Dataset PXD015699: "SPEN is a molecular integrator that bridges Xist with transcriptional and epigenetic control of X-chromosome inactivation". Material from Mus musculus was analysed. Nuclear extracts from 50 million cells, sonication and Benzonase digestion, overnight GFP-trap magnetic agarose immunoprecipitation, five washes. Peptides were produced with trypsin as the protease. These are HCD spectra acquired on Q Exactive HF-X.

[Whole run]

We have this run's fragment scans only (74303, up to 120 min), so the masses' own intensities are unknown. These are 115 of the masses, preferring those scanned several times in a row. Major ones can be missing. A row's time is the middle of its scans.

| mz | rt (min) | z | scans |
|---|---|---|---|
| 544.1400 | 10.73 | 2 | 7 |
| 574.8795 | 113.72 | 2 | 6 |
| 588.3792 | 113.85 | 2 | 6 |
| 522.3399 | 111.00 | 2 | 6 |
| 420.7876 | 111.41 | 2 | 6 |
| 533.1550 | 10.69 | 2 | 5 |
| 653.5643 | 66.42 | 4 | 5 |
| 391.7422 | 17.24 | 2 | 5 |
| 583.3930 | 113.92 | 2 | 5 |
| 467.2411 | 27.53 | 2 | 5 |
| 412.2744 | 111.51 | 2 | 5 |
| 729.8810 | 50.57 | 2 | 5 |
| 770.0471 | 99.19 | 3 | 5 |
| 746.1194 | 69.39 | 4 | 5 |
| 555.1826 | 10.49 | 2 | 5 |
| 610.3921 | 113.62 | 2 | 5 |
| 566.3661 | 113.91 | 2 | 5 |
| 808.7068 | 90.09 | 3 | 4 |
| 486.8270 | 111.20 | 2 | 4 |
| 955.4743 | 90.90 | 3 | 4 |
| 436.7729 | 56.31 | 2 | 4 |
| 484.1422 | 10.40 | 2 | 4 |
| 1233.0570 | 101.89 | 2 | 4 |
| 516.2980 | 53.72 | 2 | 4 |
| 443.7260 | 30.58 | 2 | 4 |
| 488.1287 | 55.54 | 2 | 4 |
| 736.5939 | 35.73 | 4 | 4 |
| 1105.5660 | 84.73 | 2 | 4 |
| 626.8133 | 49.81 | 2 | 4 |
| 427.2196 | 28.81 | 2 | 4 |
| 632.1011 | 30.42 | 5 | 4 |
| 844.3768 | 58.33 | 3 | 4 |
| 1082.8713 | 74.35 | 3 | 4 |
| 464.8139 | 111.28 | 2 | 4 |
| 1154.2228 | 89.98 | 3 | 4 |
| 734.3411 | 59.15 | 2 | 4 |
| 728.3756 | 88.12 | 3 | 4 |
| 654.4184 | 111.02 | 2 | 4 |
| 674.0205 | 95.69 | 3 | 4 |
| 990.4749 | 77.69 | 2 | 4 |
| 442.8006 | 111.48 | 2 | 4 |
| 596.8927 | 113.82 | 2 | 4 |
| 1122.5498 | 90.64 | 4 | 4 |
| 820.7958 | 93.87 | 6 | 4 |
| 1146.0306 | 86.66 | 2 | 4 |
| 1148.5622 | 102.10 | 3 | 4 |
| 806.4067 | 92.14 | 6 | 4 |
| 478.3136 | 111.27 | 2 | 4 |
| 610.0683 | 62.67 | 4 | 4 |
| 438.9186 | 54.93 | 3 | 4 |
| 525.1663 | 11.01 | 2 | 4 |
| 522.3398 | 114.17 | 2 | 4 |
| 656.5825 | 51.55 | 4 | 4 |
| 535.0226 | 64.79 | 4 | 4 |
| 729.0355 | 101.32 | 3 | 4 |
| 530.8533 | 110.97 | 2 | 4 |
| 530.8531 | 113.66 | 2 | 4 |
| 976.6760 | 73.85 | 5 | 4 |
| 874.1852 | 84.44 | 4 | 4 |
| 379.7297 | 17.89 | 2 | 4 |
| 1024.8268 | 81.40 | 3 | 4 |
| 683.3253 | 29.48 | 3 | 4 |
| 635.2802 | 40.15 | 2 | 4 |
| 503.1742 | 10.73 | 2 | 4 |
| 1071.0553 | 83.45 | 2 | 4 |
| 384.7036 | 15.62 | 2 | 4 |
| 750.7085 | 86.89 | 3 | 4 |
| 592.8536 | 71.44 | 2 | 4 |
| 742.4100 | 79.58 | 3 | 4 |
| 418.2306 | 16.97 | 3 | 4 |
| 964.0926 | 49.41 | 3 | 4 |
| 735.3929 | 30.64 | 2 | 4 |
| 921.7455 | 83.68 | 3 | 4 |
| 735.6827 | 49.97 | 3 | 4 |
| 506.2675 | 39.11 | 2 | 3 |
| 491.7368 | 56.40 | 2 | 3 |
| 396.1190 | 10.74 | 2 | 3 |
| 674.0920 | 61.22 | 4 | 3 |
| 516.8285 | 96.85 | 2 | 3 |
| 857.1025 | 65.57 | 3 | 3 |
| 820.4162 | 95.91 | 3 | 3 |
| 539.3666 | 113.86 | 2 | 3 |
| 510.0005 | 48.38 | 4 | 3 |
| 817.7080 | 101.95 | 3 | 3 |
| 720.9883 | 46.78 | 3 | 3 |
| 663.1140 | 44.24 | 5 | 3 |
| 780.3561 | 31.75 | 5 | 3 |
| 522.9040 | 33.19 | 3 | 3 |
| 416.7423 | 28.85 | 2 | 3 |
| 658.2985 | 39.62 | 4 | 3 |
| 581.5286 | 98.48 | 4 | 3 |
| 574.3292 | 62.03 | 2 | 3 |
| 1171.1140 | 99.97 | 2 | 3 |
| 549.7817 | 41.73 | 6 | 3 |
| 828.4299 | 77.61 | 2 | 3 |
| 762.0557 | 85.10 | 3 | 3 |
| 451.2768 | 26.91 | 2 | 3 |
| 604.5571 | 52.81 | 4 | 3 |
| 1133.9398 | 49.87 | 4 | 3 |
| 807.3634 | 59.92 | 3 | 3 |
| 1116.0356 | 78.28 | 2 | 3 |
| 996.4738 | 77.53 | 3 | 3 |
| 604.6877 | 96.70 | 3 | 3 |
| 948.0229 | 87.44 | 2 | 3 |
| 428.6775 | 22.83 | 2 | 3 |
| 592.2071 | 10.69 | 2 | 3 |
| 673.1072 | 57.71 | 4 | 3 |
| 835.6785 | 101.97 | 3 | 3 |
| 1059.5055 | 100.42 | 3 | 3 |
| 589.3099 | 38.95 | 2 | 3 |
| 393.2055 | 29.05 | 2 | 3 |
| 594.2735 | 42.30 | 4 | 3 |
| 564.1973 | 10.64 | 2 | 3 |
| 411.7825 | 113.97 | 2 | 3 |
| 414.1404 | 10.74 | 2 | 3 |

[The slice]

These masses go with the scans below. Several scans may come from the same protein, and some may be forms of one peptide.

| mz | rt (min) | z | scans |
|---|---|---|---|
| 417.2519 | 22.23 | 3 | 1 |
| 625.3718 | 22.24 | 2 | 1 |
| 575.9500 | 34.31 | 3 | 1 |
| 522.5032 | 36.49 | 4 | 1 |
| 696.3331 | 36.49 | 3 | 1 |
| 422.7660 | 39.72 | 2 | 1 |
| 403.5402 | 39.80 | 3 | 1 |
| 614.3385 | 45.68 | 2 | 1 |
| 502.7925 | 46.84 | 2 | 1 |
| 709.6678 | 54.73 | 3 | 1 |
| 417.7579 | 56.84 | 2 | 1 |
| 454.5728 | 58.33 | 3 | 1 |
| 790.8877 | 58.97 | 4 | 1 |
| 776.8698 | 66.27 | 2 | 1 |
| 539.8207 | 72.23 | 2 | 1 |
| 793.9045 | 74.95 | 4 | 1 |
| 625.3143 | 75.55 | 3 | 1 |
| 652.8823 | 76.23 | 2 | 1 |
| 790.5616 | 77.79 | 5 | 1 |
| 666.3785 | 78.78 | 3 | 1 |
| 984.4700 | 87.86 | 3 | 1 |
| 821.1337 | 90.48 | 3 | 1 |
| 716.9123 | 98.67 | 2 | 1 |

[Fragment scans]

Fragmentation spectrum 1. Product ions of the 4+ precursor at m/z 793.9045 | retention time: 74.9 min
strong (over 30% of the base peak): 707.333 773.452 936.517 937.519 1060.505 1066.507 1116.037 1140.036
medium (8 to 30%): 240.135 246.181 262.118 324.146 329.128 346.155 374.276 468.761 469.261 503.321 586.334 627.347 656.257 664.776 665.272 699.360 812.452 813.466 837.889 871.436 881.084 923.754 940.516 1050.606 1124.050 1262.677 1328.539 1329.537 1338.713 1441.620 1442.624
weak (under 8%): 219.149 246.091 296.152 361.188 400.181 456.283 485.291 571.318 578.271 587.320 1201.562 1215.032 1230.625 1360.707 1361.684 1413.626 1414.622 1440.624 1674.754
Labelled peaks: 707.33 (y17(3+)), 1060.51 (y17(2+)), 940.52 (b8), 699.36 (b6), 871.44 (y7), 812.45 (b7), 587.32 (y5), 456.28 (b4), 571.32 (b5)
Proposed sequence: KDVIDQIQIPPQTEEMHWLHFSPVER
Match probability: 0.90
From: E3 ubiquitin-protein ligase SHPRH (Shprh, Q7TPQ3)

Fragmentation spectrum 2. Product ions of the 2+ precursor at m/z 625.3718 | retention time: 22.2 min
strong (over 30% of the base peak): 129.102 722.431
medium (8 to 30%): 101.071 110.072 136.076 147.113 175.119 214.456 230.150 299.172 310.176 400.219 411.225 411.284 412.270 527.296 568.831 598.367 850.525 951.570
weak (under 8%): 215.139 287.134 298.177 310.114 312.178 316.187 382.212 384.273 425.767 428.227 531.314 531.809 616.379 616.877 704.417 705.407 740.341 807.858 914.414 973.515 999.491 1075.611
Labelled peaks: 722.43 (y6), 175.12 (y1), 230.15 (internal TK), 101.07 (imm(Q)), 299.17 (b3), 951.57 (y8), 568.83 (y10(2+)), 850.53 (y7), 400.22 (b4), 110.07 (imm(H)), 531.81 (y9-NH3(2+)), 215.14 (internal TI), 287.13 (internal GQT), 531.31 (y9-H2O(2+)), 312.18 (y2), 382.21 (b4-H2O), 425.77 (y7(2+)), 705.41 (y6-NH3), 704.42 (y6-H2O)
Proposed sequence: IGQTKPTIVHR
Match probability: 0.99
From: E3 ubiquitin-protein ligase SHPRH (Shprh, Q7TPQ3)

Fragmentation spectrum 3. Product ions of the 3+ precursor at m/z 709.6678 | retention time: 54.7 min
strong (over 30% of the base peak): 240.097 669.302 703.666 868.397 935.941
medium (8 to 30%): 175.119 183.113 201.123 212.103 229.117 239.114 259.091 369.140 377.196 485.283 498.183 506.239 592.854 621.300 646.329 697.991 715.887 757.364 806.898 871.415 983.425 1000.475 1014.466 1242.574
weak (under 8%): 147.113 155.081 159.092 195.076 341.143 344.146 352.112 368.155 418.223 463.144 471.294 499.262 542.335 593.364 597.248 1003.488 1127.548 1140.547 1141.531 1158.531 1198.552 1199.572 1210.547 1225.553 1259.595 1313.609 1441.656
Labelled peaks: 703.67 (precursor-H2O(3+)), 935.94 (y15(2+)), 669.30 (y5), 868.40 (y7), 240.10 (b2-NH3), 757.36 (y12(2+)), 806.90 (y13(2+)), 871.42 (y14(2+)), 175.12 (y1), 983.43 (y8), 506.24 (y4), 369.14 (b3-NH3), 201.12 (internal EV-CO), 377.20 (y3), 498.18 (b4-NH3), 621.30 (b10-H2O(2+)), 229.12 (internal EV), 239.11 (b2-H2O), 259.09 (internal EE), 1242.57 (b10-NH3), 1014.47 (b8-NH3), 597.25 (b5-NH3), 1210.55 (y10), 368.16 (b3-H2O), 1313.61 (b11-NH3), 418.22 (internal FRN), 499.26 (internal RNLD), 1127.55 (b9-NH3), 1259.60 (b10)
Proposed sequence: QQEEVFRNLDAQYEMAR
Match probability: 0.99
From: Arginine/serine-rich coiled-coil protein 2 (Rsrc2, A2RTL5)

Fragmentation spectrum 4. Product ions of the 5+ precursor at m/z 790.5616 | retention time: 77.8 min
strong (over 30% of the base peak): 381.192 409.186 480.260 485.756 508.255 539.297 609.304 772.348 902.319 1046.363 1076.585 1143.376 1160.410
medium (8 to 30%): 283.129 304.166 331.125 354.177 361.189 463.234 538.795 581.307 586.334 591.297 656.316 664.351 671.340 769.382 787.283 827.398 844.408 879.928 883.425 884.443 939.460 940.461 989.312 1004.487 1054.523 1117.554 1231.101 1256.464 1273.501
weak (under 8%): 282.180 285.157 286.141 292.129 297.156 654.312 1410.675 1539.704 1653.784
Labelled peaks: 1160.41 (y11), 1046.36 (y10), 902.32 (y8), 1143.38 (y11-NH3), 787.28 (y7), 354.18 (internal PQQ), 331.13 (b3), 581.31 (internal PQQLN), 1273.50 (y12), 1256.46 (y12-NH3), 671.34 (b6), 654.31 (b6-NH3), 285.16 (internal LNG)
Proposed sequence: NTDLNLLEWTHYSMKPHEIPQQLNGSDCGM[Oxidation]FT[Dehydrated]CK
Match probability: 0.30
Other candidates: NTDLNLLEWTHYSMKPHEIPQQLNGSD[Dehydrated]CGM[Oxidation]FTCK, probability 0.05
From: Sentrin-specific protease 2 (Senp2, Q91ZX6), if the peptide is right

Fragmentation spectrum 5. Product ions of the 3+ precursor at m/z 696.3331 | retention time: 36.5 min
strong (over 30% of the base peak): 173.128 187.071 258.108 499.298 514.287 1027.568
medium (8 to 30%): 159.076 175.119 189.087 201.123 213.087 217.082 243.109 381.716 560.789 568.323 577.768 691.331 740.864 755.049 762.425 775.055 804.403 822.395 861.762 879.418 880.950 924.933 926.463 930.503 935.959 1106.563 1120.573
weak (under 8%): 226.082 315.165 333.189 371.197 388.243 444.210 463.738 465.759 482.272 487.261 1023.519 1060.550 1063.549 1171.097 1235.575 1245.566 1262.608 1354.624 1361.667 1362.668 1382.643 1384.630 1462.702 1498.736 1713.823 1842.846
Labelled peaks: 740.86 (y13(2+)), 822.40 (y14(2+)), 217.08 (b2), 879.42 (y15(2+)), 577.77 (y10(2+)), 691.33 (y12(2+)), 175.12 (y1), 189.09 (a2), 935.96 (y16(2+)), 388.24 (y3), 444.21 (b4), 1462.70 (y13-H2O)
Proposed sequence: SELNYVNIPHSNSEDGRR
Match probability: 0.90
From: E3 ubiquitin-protein ligase SHPRH (Shprh, Q7TPQ3)
Likely also present: DAALFSGDDLKHAHHHPPAPPPAAGPR (4+), giving 187.07 (b2), 258.11 (b3), 568.32 (y6), 762.43 (y8), 1027.57 (y11)

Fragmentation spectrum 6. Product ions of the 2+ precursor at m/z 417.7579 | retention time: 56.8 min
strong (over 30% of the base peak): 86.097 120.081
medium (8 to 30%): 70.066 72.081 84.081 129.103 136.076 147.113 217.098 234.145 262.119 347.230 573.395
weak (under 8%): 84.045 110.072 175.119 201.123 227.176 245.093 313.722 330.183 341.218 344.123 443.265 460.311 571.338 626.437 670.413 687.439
Labelled peaks: 120.08 (imm(F)), 86.10 (imm(L/I)), 234.15 (y2), 347.23 (y3), 262.12 (b2), 129.10 (y1-H2O), 147.11 (y1), 84.08 (imm(K-NH3)), 573.40 (y5), 460.31 (y4), 201.12 (internal LS), 245.09 (b2-NH3), 687.44 (y6), 227.18 (internal LL), 341.22 (internal NLL), 670.41 (y6-NH3)
Proposed sequence: FNLLLSK
Match probability: 0.99
From: Zinc finger homeobox protein 2 (Zfhx2, Q2MHN3)

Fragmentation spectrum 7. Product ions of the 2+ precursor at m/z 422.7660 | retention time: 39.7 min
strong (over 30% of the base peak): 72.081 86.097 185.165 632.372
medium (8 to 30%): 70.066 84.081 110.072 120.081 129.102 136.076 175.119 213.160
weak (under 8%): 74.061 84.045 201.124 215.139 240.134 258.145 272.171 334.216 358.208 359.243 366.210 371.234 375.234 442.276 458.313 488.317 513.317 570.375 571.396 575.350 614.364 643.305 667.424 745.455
Labelled peaks: 86.10 (imm(L/I)), 185.17 (a2), 632.37 (y6), 72.08 (imm(V)), 175.12 (y1), 213.16 (b2), 745.46 (y7), 375.23 (y3), 258.15 (internal IGS), 201.12 (internal SI), 240.13 (internal IGS-H2O), 575.35 (y5), 488.32 (y4), 614.36 (y6-H2O), 358.21 (y3-NH3)
Proposed sequence: VIGSIISR
Match probability: 0.99
From: Transcription termination factor 1a, mitochondrial (Mterf1a, Q8CHZ9) (or a close relative)

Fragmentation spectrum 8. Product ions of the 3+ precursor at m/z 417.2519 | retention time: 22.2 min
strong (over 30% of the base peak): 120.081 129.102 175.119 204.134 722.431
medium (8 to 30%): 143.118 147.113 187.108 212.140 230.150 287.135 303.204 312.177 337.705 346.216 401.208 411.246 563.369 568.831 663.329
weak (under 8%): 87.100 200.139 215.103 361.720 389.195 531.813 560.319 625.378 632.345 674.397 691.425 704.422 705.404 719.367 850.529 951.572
Same neutral mass as scan 2, at another charge and at about the same time. Shared peaks include scan 2's y1, y2, y6, y7, y8 and y10(2+).
Labelled peaks: 722.43 (y6), 175.12 (y1), 143.12 (a2), 568.83 (y10(2+)), 411.25 (y3), 312.18 (y2), 287.14 (internal GQT), 361.72 (y6(2+)), 560.32 (y10-NH3(2+)), 850.53 (y7), 951.57 (y8), 705.40 (y6-NH3), 704.42 (y6-H2O)
Proposed sequence: IGQTKPTIVHR
Match probability: 0.99
From: E3 ubiquitin-protein ligase SHPRH (Shprh, Q7TPQ3)

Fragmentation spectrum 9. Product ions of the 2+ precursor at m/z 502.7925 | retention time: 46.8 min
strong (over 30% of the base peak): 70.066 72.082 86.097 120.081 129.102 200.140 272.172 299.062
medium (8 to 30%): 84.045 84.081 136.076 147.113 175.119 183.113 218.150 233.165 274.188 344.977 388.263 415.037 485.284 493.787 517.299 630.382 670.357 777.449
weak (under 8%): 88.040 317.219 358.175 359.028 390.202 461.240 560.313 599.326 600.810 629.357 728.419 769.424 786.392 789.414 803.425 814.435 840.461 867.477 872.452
Labelled peaks: 120.08 (imm(F)), 86.10 (imm(L/I)), 129.10 (y1-H2O), 200.14 (a2), 72.08 (imm(V)), 147.11 (y1), 84.08 (imm(K-NH3)), 218.15 (y2), 517.30 (y5), 777.45 (y7), 493.79 (precursor-H2O(2+)), 630.38 (y6), 84.05 (imm(E-H2O)), 670.36 (b6-H2O), 461.24 (internal FIEA), 317.22 (y3), 358.18 (b3-NH3), 599.33 (b5-H2O), 390.20 (internal FIE), 769.42 (b7-H2O), 840.46 (b8-H2O)
Proposed sequence: QVFIEAVAK
Match probability: 0.99
From: DNA topoisomerase 3-alpha (Top3a, O70157)

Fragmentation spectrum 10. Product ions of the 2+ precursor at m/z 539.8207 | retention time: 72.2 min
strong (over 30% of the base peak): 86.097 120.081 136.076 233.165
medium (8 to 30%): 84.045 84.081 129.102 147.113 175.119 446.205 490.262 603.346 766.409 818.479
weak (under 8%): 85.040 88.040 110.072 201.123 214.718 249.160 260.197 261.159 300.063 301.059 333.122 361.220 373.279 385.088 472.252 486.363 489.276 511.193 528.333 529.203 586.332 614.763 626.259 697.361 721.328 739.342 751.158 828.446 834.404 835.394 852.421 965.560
Labelled peaks: 86.10 (imm(L/I)), 120.08 (imm(F)), 233.17 (a2), 818.48 (y7), 129.10 (y1-H2O), 446.21 (internal SNML), 84.08 (imm(K-NH3)), 147.11 (y1), 261.16 (b2), 333.12 (internal SNM), 965.56 (y8), 373.28 (y3), 260.20 (y2), 486.36 (y4)
Proposed sequence: LFSNMLILK
Match probability: 0.99
From: Zinc finger homeobox protein 2 (Zfhx2, Q2MHN3)
Likely also present: EFHDPLIYIESVR (3+), giving 175.12 (y1), 361.22 (y3), 490.26 (y4), 529.20 (b4), 603.35 (y5), 626.26 (b5), 739.34 (b6), 766.41 (y6), 852.42 (b7)

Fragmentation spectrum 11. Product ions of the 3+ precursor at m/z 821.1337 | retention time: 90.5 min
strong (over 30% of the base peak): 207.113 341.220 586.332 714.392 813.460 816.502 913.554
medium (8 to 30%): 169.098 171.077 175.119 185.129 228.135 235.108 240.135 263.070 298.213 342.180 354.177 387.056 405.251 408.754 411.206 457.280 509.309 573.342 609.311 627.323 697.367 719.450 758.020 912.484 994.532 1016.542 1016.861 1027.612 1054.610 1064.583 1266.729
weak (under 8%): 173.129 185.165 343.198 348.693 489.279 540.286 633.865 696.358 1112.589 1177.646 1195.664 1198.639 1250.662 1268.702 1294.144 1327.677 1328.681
Labelled peaks: 913.55 (y9), 816.50 (y8), 341.22 (y3), 457.28 (y9(2+)), 1266.73 (y13), 354.18 (internal PAAN), 185.13 (b2), 240.14 (internal PAA), 509.31 (y5), 298.21 (b3), 573.34 (internal PPPLPA), 719.45 (y7), 1064.58 (b11-H2O), 408.75 (y8(2+)), 405.25 (internal PPPL), 627.32 (internal PTPMLS), 540.29 (internal PTPML), 343.20 (internal ALAS), 633.87 (y13(2+))
Proposed sequence: LALASPTPMLSLPAANPPPLPAPPK
Match probability: 0.90
From: Zinc finger homeobox protein 2 (Zfhx2, Q2MHN3)

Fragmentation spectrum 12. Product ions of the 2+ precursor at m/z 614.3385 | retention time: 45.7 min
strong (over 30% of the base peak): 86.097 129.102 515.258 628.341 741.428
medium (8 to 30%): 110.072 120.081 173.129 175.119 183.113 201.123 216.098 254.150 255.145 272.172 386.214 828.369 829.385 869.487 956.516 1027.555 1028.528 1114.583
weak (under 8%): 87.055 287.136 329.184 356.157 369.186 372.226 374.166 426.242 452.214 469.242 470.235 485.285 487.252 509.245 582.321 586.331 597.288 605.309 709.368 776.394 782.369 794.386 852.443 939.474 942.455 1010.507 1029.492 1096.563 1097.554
Labelled peaks: 86.10 (imm(L/I)), 628.34 (y5), 741.43 (y6), 515.26 (y4), 173.13 (a2), 201.12 (b2), 183.11 (b2-H2O), 175.12 (y1), 956.52 (b9), 254.15 (b3-H2O), 272.17 (y2), 386.21 (y3), 1027.56 (y9), 869.49 (y7), 216.10 (internal SQ), 1114.58 (y10), 255.15 (y2-NH3), 487.25 (b5), 426.24 (y7-H2O(2+)), 329.18 (internal SQI), 287.14 (internal ASQ), 469.24 (b5-H2O), 374.17 (internal SASQ), 369.19 (y3-NH3), 87.06 (imm(N)), 939.47 (b9-NH3), 582.32 (b6-H2O), 1097.55 (y10-NH3)
Proposed sequence: ISASQIIENPR
Match probability: 0.99
From: Transcription termination factor 1a, mitochondrial (Mterf1a, Q8CHZ9) (or a close relative)

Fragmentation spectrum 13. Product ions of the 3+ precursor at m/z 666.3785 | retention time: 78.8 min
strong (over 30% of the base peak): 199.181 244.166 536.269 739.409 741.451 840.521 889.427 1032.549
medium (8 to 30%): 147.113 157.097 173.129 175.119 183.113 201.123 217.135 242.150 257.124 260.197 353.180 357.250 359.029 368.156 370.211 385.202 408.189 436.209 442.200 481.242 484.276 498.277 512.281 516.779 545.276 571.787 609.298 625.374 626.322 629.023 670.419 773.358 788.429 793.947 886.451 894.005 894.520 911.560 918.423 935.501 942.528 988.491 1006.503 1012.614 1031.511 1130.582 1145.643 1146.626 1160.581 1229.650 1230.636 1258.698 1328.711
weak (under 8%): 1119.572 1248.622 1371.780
Labelled peaks: 1032.55 (y8), 739.41 (b6), 626.32 (b5), 242.15 (b2), 147.11 (y1), 516.78 (y8(2+)), 788.43 (y6), 512.28 (y4), 260.20 (y2), 773.36 (internal PFYLHD), 1145.64 (y9), 942.53 (y15(2+)), 609.30 (b5-NH3), 481.24 (b4-NH3), 935.50 (y7), 625.37 (y5), 370.21 (b3), 353.18 (b3-NH3), 408.19 (internal PFY), 1258.70 (y10), 1371.78 (y11)
Proposed sequence: LQQQQLLLPFYLHDLK
Match probability: 0.99
From: Zinc finger homeobox protein 2 (Zfhx2, Q2MHN3)
Likely also present: SNTKDITEVTAVAEAILPK (3+), giving 244.17 (y2), 357.25 (y3), 741.45 (y7), 840.52 (y8), 889.43 (b8), 911.56 (y9), 988.49 (b9), 1160.58 (b11)

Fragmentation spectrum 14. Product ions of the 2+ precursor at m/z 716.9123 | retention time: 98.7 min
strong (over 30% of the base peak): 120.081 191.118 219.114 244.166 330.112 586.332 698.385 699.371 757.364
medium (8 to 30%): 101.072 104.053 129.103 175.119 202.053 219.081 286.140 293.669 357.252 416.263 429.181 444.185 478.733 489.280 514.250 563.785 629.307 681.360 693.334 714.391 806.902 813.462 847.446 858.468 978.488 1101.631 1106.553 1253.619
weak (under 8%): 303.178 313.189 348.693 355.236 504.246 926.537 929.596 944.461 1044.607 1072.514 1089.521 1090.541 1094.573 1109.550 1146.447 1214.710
Labelled peaks: 120.08 (imm(F)), 191.12 (a2), 219.11 (b2), 244.17 (y2), 101.07 (imm(Q)), 129.10 (y1-H2O), 1101.63 (y10), 357.25 (y3), 286.14 (internal LGD), 504.25 (b5), 929.60 (y8), 355.24 (internal LQL), 1214.71 (y11), 1044.61 (y9), 313.19 (internal ALQ)
Proposed sequence: AFLGDFALQLLPK
Match probability: 0.99
From: E3 ubiquitin-protein ligase SHPRH (Shprh, Q7TPQ3)
Likely also present: GRDDLRQDAVMQQVFQMCNTLLQR (4+), giving 175.12 (y1), 303.18 (y2), 416.26 (y3), 444.19 (b4), 847.45 (y7), 978.49 (y8), 1106.55 (y9), 1253.62 (y10)

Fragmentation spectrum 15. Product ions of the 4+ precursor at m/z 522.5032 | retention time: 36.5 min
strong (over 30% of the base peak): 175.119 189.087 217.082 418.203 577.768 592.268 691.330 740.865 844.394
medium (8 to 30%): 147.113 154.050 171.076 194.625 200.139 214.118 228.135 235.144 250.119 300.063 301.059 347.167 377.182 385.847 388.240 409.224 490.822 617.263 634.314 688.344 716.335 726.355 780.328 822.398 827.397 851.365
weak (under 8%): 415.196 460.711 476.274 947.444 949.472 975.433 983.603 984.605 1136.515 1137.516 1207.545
Same neutral mass as scan 5, at another charge and at about the same time. The peaks in common include that scan's b2, y1, y3, y10(2+), y12(2+), y13(2+) and y14(2+).
Labelled peaks: 577.77 (y10(2+)), 175.12 (y1), 691.33 (y12(2+)), 189.09 (a2), 217.08 (b2), 740.87 (y13(2+)), 228.14 (internal LN), 822.40 (y14(2+)), 634.31 (y11(2+)), 377.18 (internal NYV), 214.12 (internal VN), 388.24 (y3), 200.14 (internal LN-CO), 194.63 (y3(2+)), 460.71 (y8(2+)), 1137.52 (y10-H2O isotope), 1136.52 (y10-H2O)
Proposed sequence: SELNYVNIPHSNSEDGRR
Match probability: 0.99
From: E3 ubiquitin-protein ligase SHPRH (Shprh, Q7TPQ3)

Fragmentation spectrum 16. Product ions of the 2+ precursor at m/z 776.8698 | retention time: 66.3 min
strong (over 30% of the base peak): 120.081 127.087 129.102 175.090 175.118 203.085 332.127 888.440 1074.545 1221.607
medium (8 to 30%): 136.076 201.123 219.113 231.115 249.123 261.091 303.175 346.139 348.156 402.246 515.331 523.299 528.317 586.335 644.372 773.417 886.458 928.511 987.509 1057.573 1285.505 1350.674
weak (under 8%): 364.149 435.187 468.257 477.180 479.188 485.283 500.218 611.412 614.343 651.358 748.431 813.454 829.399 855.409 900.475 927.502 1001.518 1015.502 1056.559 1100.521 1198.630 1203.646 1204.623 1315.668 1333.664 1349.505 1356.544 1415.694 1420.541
Labelled peaks: 175.09 (a2), 120.08 (imm(F)), 203.09 (b2), 888.44 (y7), 1074.55 (y9), 175.12 (y1), 332.13 (b3), 1221.61 (y10), 987.51 (y8), 773.42 (y6), 303.18 (y2), 346.14 (internal EFS-H2O), 402.25 (y3), 644.37 (y5), 261.09 (internal ME), 515.33 (y4), 364.15 (internal EFS), 479.19 (b4)
Proposed sequence: AMEFSVDEELVQR
Match probability: 0.99
From: E3 ubiquitin-protein ligase SHPRH (Shprh, Q7TPQ3)
Likely also present: FAEFQYLQPGPPR (2+), giving 219.11 (b2), 348.16 (b3), 523.30 (y5), 651.36 (y6), 927.50 (y8)

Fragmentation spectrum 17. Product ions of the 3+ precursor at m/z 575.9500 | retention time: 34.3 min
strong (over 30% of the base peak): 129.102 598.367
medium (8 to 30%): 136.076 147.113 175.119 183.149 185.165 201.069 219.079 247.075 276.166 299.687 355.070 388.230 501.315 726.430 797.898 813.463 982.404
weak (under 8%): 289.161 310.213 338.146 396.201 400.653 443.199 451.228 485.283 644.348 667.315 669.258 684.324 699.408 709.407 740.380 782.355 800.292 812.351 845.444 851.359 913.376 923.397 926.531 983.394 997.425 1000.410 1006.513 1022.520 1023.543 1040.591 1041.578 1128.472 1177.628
Labelled peaks: 598.37 (y5), 175.12 (y1), 299.69 (y5(2+)), 388.23 (y3), 247.08 (b2), 813.46 (y7), 501.32 (y4), 726.43 (y6), 219.08 (a2), 982.40 (b9-H2O), 797.90 (y14(2+)), 1040.59 (y9), 289.16 (y2), 800.29 (b7), 709.41 (y6-NH3), 926.53 (y8), 740.38 (y13(2+)), 913.38 (b8), 983.39 (b9-NH3), 644.35 (y11-H2O(2+)), 1000.41 (b9), 400.65 (b7(2+)), 310.21 (internal PLV), 1023.54 (y9-NH3), 1128.47 (b10), 1177.63 (y10)
Proposed sequence: MDSSQHNLSQPLVNR
Match probability: 0.99
From: DNA topoisomerase 3-alpha (Top3a, O70157)

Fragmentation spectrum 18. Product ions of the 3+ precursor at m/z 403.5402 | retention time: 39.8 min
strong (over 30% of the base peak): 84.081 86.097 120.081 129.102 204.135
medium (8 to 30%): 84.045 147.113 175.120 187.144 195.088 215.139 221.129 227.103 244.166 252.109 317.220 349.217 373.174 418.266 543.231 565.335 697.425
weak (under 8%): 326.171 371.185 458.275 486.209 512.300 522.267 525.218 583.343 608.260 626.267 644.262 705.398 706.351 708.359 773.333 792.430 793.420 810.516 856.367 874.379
Labelled peaks: 120.08 (imm(F)), 86.10 (imm(L/I)), 204.14 (y2), 129.10 (y1-H2O), 84.08 (imm(K-NH3)), 418.27 (y4), 195.09 (b2), 317.22 (y3), 147.11 (y1), 187.14 (internal TL-CO), 565.34 (y5), 543.23 (b6), 252.11 (b3), 215.14 (internal TL), 626.27 (b7-H2O), 525.22 (b6-H2O), 486.21 (b5), 773.33 (b8-H2O), 792.43 (y8-H2O), 874.38 (b9-H2O), 705.40 (y7-H2O)
Proposed sequence: GHGFSGTFTLGK
Match probability: 0.99
From: E3 ubiquitin-protein ligase SHPRH (Shprh, Q7TPQ3)

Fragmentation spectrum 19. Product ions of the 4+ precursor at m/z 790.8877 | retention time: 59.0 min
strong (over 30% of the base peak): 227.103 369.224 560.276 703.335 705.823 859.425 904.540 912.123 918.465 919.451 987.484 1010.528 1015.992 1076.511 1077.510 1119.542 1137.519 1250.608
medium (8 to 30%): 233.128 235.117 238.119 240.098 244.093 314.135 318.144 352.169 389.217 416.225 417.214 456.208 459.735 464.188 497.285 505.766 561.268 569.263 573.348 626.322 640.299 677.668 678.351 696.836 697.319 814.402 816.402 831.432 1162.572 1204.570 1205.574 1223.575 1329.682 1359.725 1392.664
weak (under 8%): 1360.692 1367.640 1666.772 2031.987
Labelled peaks: 918.47 (y9), 1015.99 (y19(2+)), 814.40 (y8-NH3), 1162.57 (y11), 573.35 (y6), 1392.66 (y13), 696.84 (y13(2+)), 697.32 (b7-H2O), 831.43 (y8), 416.23 (y8(2+)), 459.74 (y9(2+)), 677.67 (y19(3+))
Proposed sequence: SNPESSLTWKPQEQGVTEMISEEGGKGVR
Match probability: 0.60
From: Sentrin-specific protease 2 (Senp2, Q91ZX6), if the peptide is right
Likely also present: IYHPEPEVGDIPYGVPQDSTR (3+), giving 703.34 (y6), 859.43 (y8), 1119.54 (y10), 1137.52 (b10), 1250.61 (b11)

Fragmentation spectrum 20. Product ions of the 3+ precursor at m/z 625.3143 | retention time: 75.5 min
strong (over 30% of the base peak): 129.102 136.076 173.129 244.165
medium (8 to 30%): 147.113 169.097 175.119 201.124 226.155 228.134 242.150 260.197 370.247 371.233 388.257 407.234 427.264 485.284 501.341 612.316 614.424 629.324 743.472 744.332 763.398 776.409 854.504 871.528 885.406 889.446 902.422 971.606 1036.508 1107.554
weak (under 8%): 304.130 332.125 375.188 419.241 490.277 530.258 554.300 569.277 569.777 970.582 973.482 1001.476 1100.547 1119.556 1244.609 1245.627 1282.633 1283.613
Labelled peaks: 136.08 (imm(Y)), 244.17 (y2), 129.10 (y1-H2O), 147.11 (y1), 612.32 (b6-H2O), 1107.55 (y9), 226.16 (y2-H2O), 1036.51 (y8), 407.23 (y3), 889.45 (y7), 763.40 (y13(2+)), 554.30 (y4), 375.19 (b7-H2O(2+)), 419.24 (internal PALH), 490.28 (internal PALHA), 332.13 (b3-NH3), 1244.61 (y10)
Proposed sequence: QGYPALHAFSTFFYPK
Match probability: 0.99
From: Sentrin-specific protease 2 (Senp2, Q91ZX6)

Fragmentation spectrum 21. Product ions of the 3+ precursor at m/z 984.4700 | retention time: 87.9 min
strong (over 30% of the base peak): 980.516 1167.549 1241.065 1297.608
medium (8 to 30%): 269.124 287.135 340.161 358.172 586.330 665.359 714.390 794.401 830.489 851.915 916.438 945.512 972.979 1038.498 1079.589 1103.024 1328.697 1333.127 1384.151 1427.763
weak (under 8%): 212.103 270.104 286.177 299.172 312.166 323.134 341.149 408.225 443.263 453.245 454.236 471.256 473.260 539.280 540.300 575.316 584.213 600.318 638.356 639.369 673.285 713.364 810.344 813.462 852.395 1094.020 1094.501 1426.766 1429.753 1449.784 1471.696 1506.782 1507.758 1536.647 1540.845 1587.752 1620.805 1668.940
Labelled peaks: 1241.07 (y21(2+)), 1167.55 (y20(2+)), 1297.61 (y22(2+)), 1103.02 (y19(2+)), 340.16 (b4-H2O), 1038.50 (y18(2+)), 972.98 (y17(2+)), 794.40 (y14(2+)), 269.12 (b3-H2O), 1333.13 (y23(2+)), 916.44 (y16(2+)), 358.17 (b4), 945.51 (y8), 287.14 (b3), 851.92 (y15(2+)), 830.49 (y7), 665.36 (y12(2+)), 471.26 (b5), 453.25 (b5-H2O), 575.32 (y5), 286.18 (internal TAI), 1094.50 (y19-NH3(2+)), 813.46 (y7-NH3), 473.26 (y8(2+)), 443.26 (a5), 1094.02 (y19-H2O(2+)), 341.15 (b4-NH3), 454.24 (b5-NH3), 600.32 (b6-H2O)
Proposed sequence: GQTAIFEEMIEDEEGLVDDRVPTTTR
Match probability: 0.98
From: E3 ubiquitin-protein ligase SHPRH (Shprh, Q7TPQ3)

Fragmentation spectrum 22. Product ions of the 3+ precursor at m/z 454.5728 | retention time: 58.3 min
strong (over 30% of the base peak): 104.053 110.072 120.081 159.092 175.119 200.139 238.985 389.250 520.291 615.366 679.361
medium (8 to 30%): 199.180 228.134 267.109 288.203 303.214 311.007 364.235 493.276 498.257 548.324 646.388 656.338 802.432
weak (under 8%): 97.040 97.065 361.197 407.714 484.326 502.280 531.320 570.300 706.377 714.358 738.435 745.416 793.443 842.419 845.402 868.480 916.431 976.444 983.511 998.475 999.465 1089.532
Labelled peaks: 159.09 (imm(W)), 389.25 (y3), 175.12 (y1), 520.29 (y4), 110.07 (imm(H)), 104.05 (imm(M)), 199.18 (a2), 288.20 (y2), 267.11 (internal HE), 493.28 (b4), 656.34 (b5), 364.24 (b3), 502.28 (y4-H2O), 842.42 (b6), 998.48 (y7)
Proposed sequence: LLHEYWMTLR
Match probability: 0.99
From: E3 ubiquitin-protein ligase SHPRH (Shprh, Q7TPQ3)
Likely also present: LGRVQEFDSGLLHWR (4+), giving 361.20 (y2), 498.26 (y3), 868.48 (y7), 983.51 (y8), 1089.53 (b10)

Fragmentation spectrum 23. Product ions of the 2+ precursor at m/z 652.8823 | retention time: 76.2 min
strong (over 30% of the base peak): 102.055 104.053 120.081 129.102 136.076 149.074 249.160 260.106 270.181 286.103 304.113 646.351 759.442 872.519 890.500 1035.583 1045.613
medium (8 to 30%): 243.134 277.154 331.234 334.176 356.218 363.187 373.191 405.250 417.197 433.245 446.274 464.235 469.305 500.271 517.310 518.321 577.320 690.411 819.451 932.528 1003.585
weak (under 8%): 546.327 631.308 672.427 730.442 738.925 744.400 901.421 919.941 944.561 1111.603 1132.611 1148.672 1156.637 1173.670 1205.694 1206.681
Labelled peaks: 759.44 (y7), 136.08 (imm(Y)), 129.10 (a2), 646.35 (y6), 872.52 (y8), 270.18 (b3), 1035.58 (y9), 102.06 (imm(E)), 517.31 (y5), 356.22 (internal ILE), 405.25 (a4), 446.27 (y4), 433.25 (b4), 334.18 (internal GIY), 1205.69 (y11), 546.33 (b5), 1148.67 (y10)
Proposed sequence: VGIYILEAGLTR
Match probability: 0.99
From: E3 ubiquitin-protein ligase SHPRH (Shprh, Q7TPQ3)
Likely also present: SSELMSDLIALK (2+), giving 304.11 (b3), 331.23 (y3), 417.20 (b4), 672.43 (y6), 890.50 (y8), 1003.59 (y9)

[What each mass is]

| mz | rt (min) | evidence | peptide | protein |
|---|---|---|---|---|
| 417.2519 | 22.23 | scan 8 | IGQTKPTIVHR | Shprh |
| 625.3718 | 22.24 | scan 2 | IGQTKPTIVHR | Shprh |
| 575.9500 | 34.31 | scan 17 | MDSSQHNLSQPLVNR | Top3a |
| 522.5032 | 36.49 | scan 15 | SELNYVNIPHSNSEDGRR | Shprh |
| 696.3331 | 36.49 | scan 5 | SELNYVNIPHSNSEDGRR | Shprh |
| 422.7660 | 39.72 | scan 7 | VIGSIISR | Mterf1a (or a close relative) |
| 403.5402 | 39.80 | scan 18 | GHGFSGTFTLGK | Shprh |
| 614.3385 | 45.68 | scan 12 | ISASQIIENPR | Mterf1a (or a close relative) |
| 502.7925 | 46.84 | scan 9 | QVFIEAVAK | Top3a |
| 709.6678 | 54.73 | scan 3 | QQEEVFRNLDAQYEMAR | Rsrc2 |
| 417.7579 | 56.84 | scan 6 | FNLLLSK | Zfhx2 |
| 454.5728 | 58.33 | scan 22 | LLHEYWMTLR | Shprh |
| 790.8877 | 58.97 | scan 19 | SNPESSLTWKPQEQGVTEMISEEGGKGVR (uncertain) | Senp2, if the peptide is right |
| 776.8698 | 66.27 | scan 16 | AMEFSVDEELVQR | Shprh |
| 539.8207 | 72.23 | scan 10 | LFSNMLILK | Zfhx2 |
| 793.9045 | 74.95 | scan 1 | KDVIDQIQIPPQTEEMHWLHFSPVER | Shprh |
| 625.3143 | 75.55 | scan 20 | QGYPALHAFSTFFYPK | Senp2 |
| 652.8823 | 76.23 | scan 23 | VGIYILEAGLTR | Shprh |
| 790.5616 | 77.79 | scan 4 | NTDLNLLEWTHYSMKPHEIPQQLNGSDCGM[Oxidation]FT[Dehydrated]CK (only a guess) | Senp2, if the peptide is right |
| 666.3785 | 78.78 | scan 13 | LQQQQLLLPFYLHDLK | Zfhx2 |
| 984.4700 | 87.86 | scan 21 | GQTAIFEEMIEDEEGLVDDRVPTTTR | Shprh |
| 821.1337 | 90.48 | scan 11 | LALASPTPMLSLPAANPPPLPAPPK | Zfhx2 |
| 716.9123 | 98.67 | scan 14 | AFLGDFALQLLPK | Shprh |

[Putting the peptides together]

- Scans 1, 2, 5, 8, 14, 15, 16, 18, 21, 22 and 23: 9 peptides of E3 ubiquitin-protein ligase SHPRH (Shprh, Q7TPQ3). These scans cover residues 106-118, 207-218, 496-507, 768-785, 897-922, 1140-1152, 1255-1280, 1328-1337 and 1612-1622 of its 1674 residues.
- Scans 6, 10, 11 and 13: 4 peptides of Zinc finger homeobox protein 2 (Zfhx2, Q2MHN3). These scans cover residues 1352-1367, 1372-1396, 1482-1490 and 1937-1943 of its 2562 residues.
- Scans 7 and 12: 2 peptides of Transcription termination factor 1a, mitochondrial (Mterf1a, Q8CHZ9). These scans cover residues 102-109 and 322-332 of its 379 residues. Each could also come from a close relative.
- Scans 9 and 17: 2 peptides of DNA topoisomerase 3-alpha (Top3a, O70157). These scans cover residues 615-623 and 775-789 of its 1003 residues.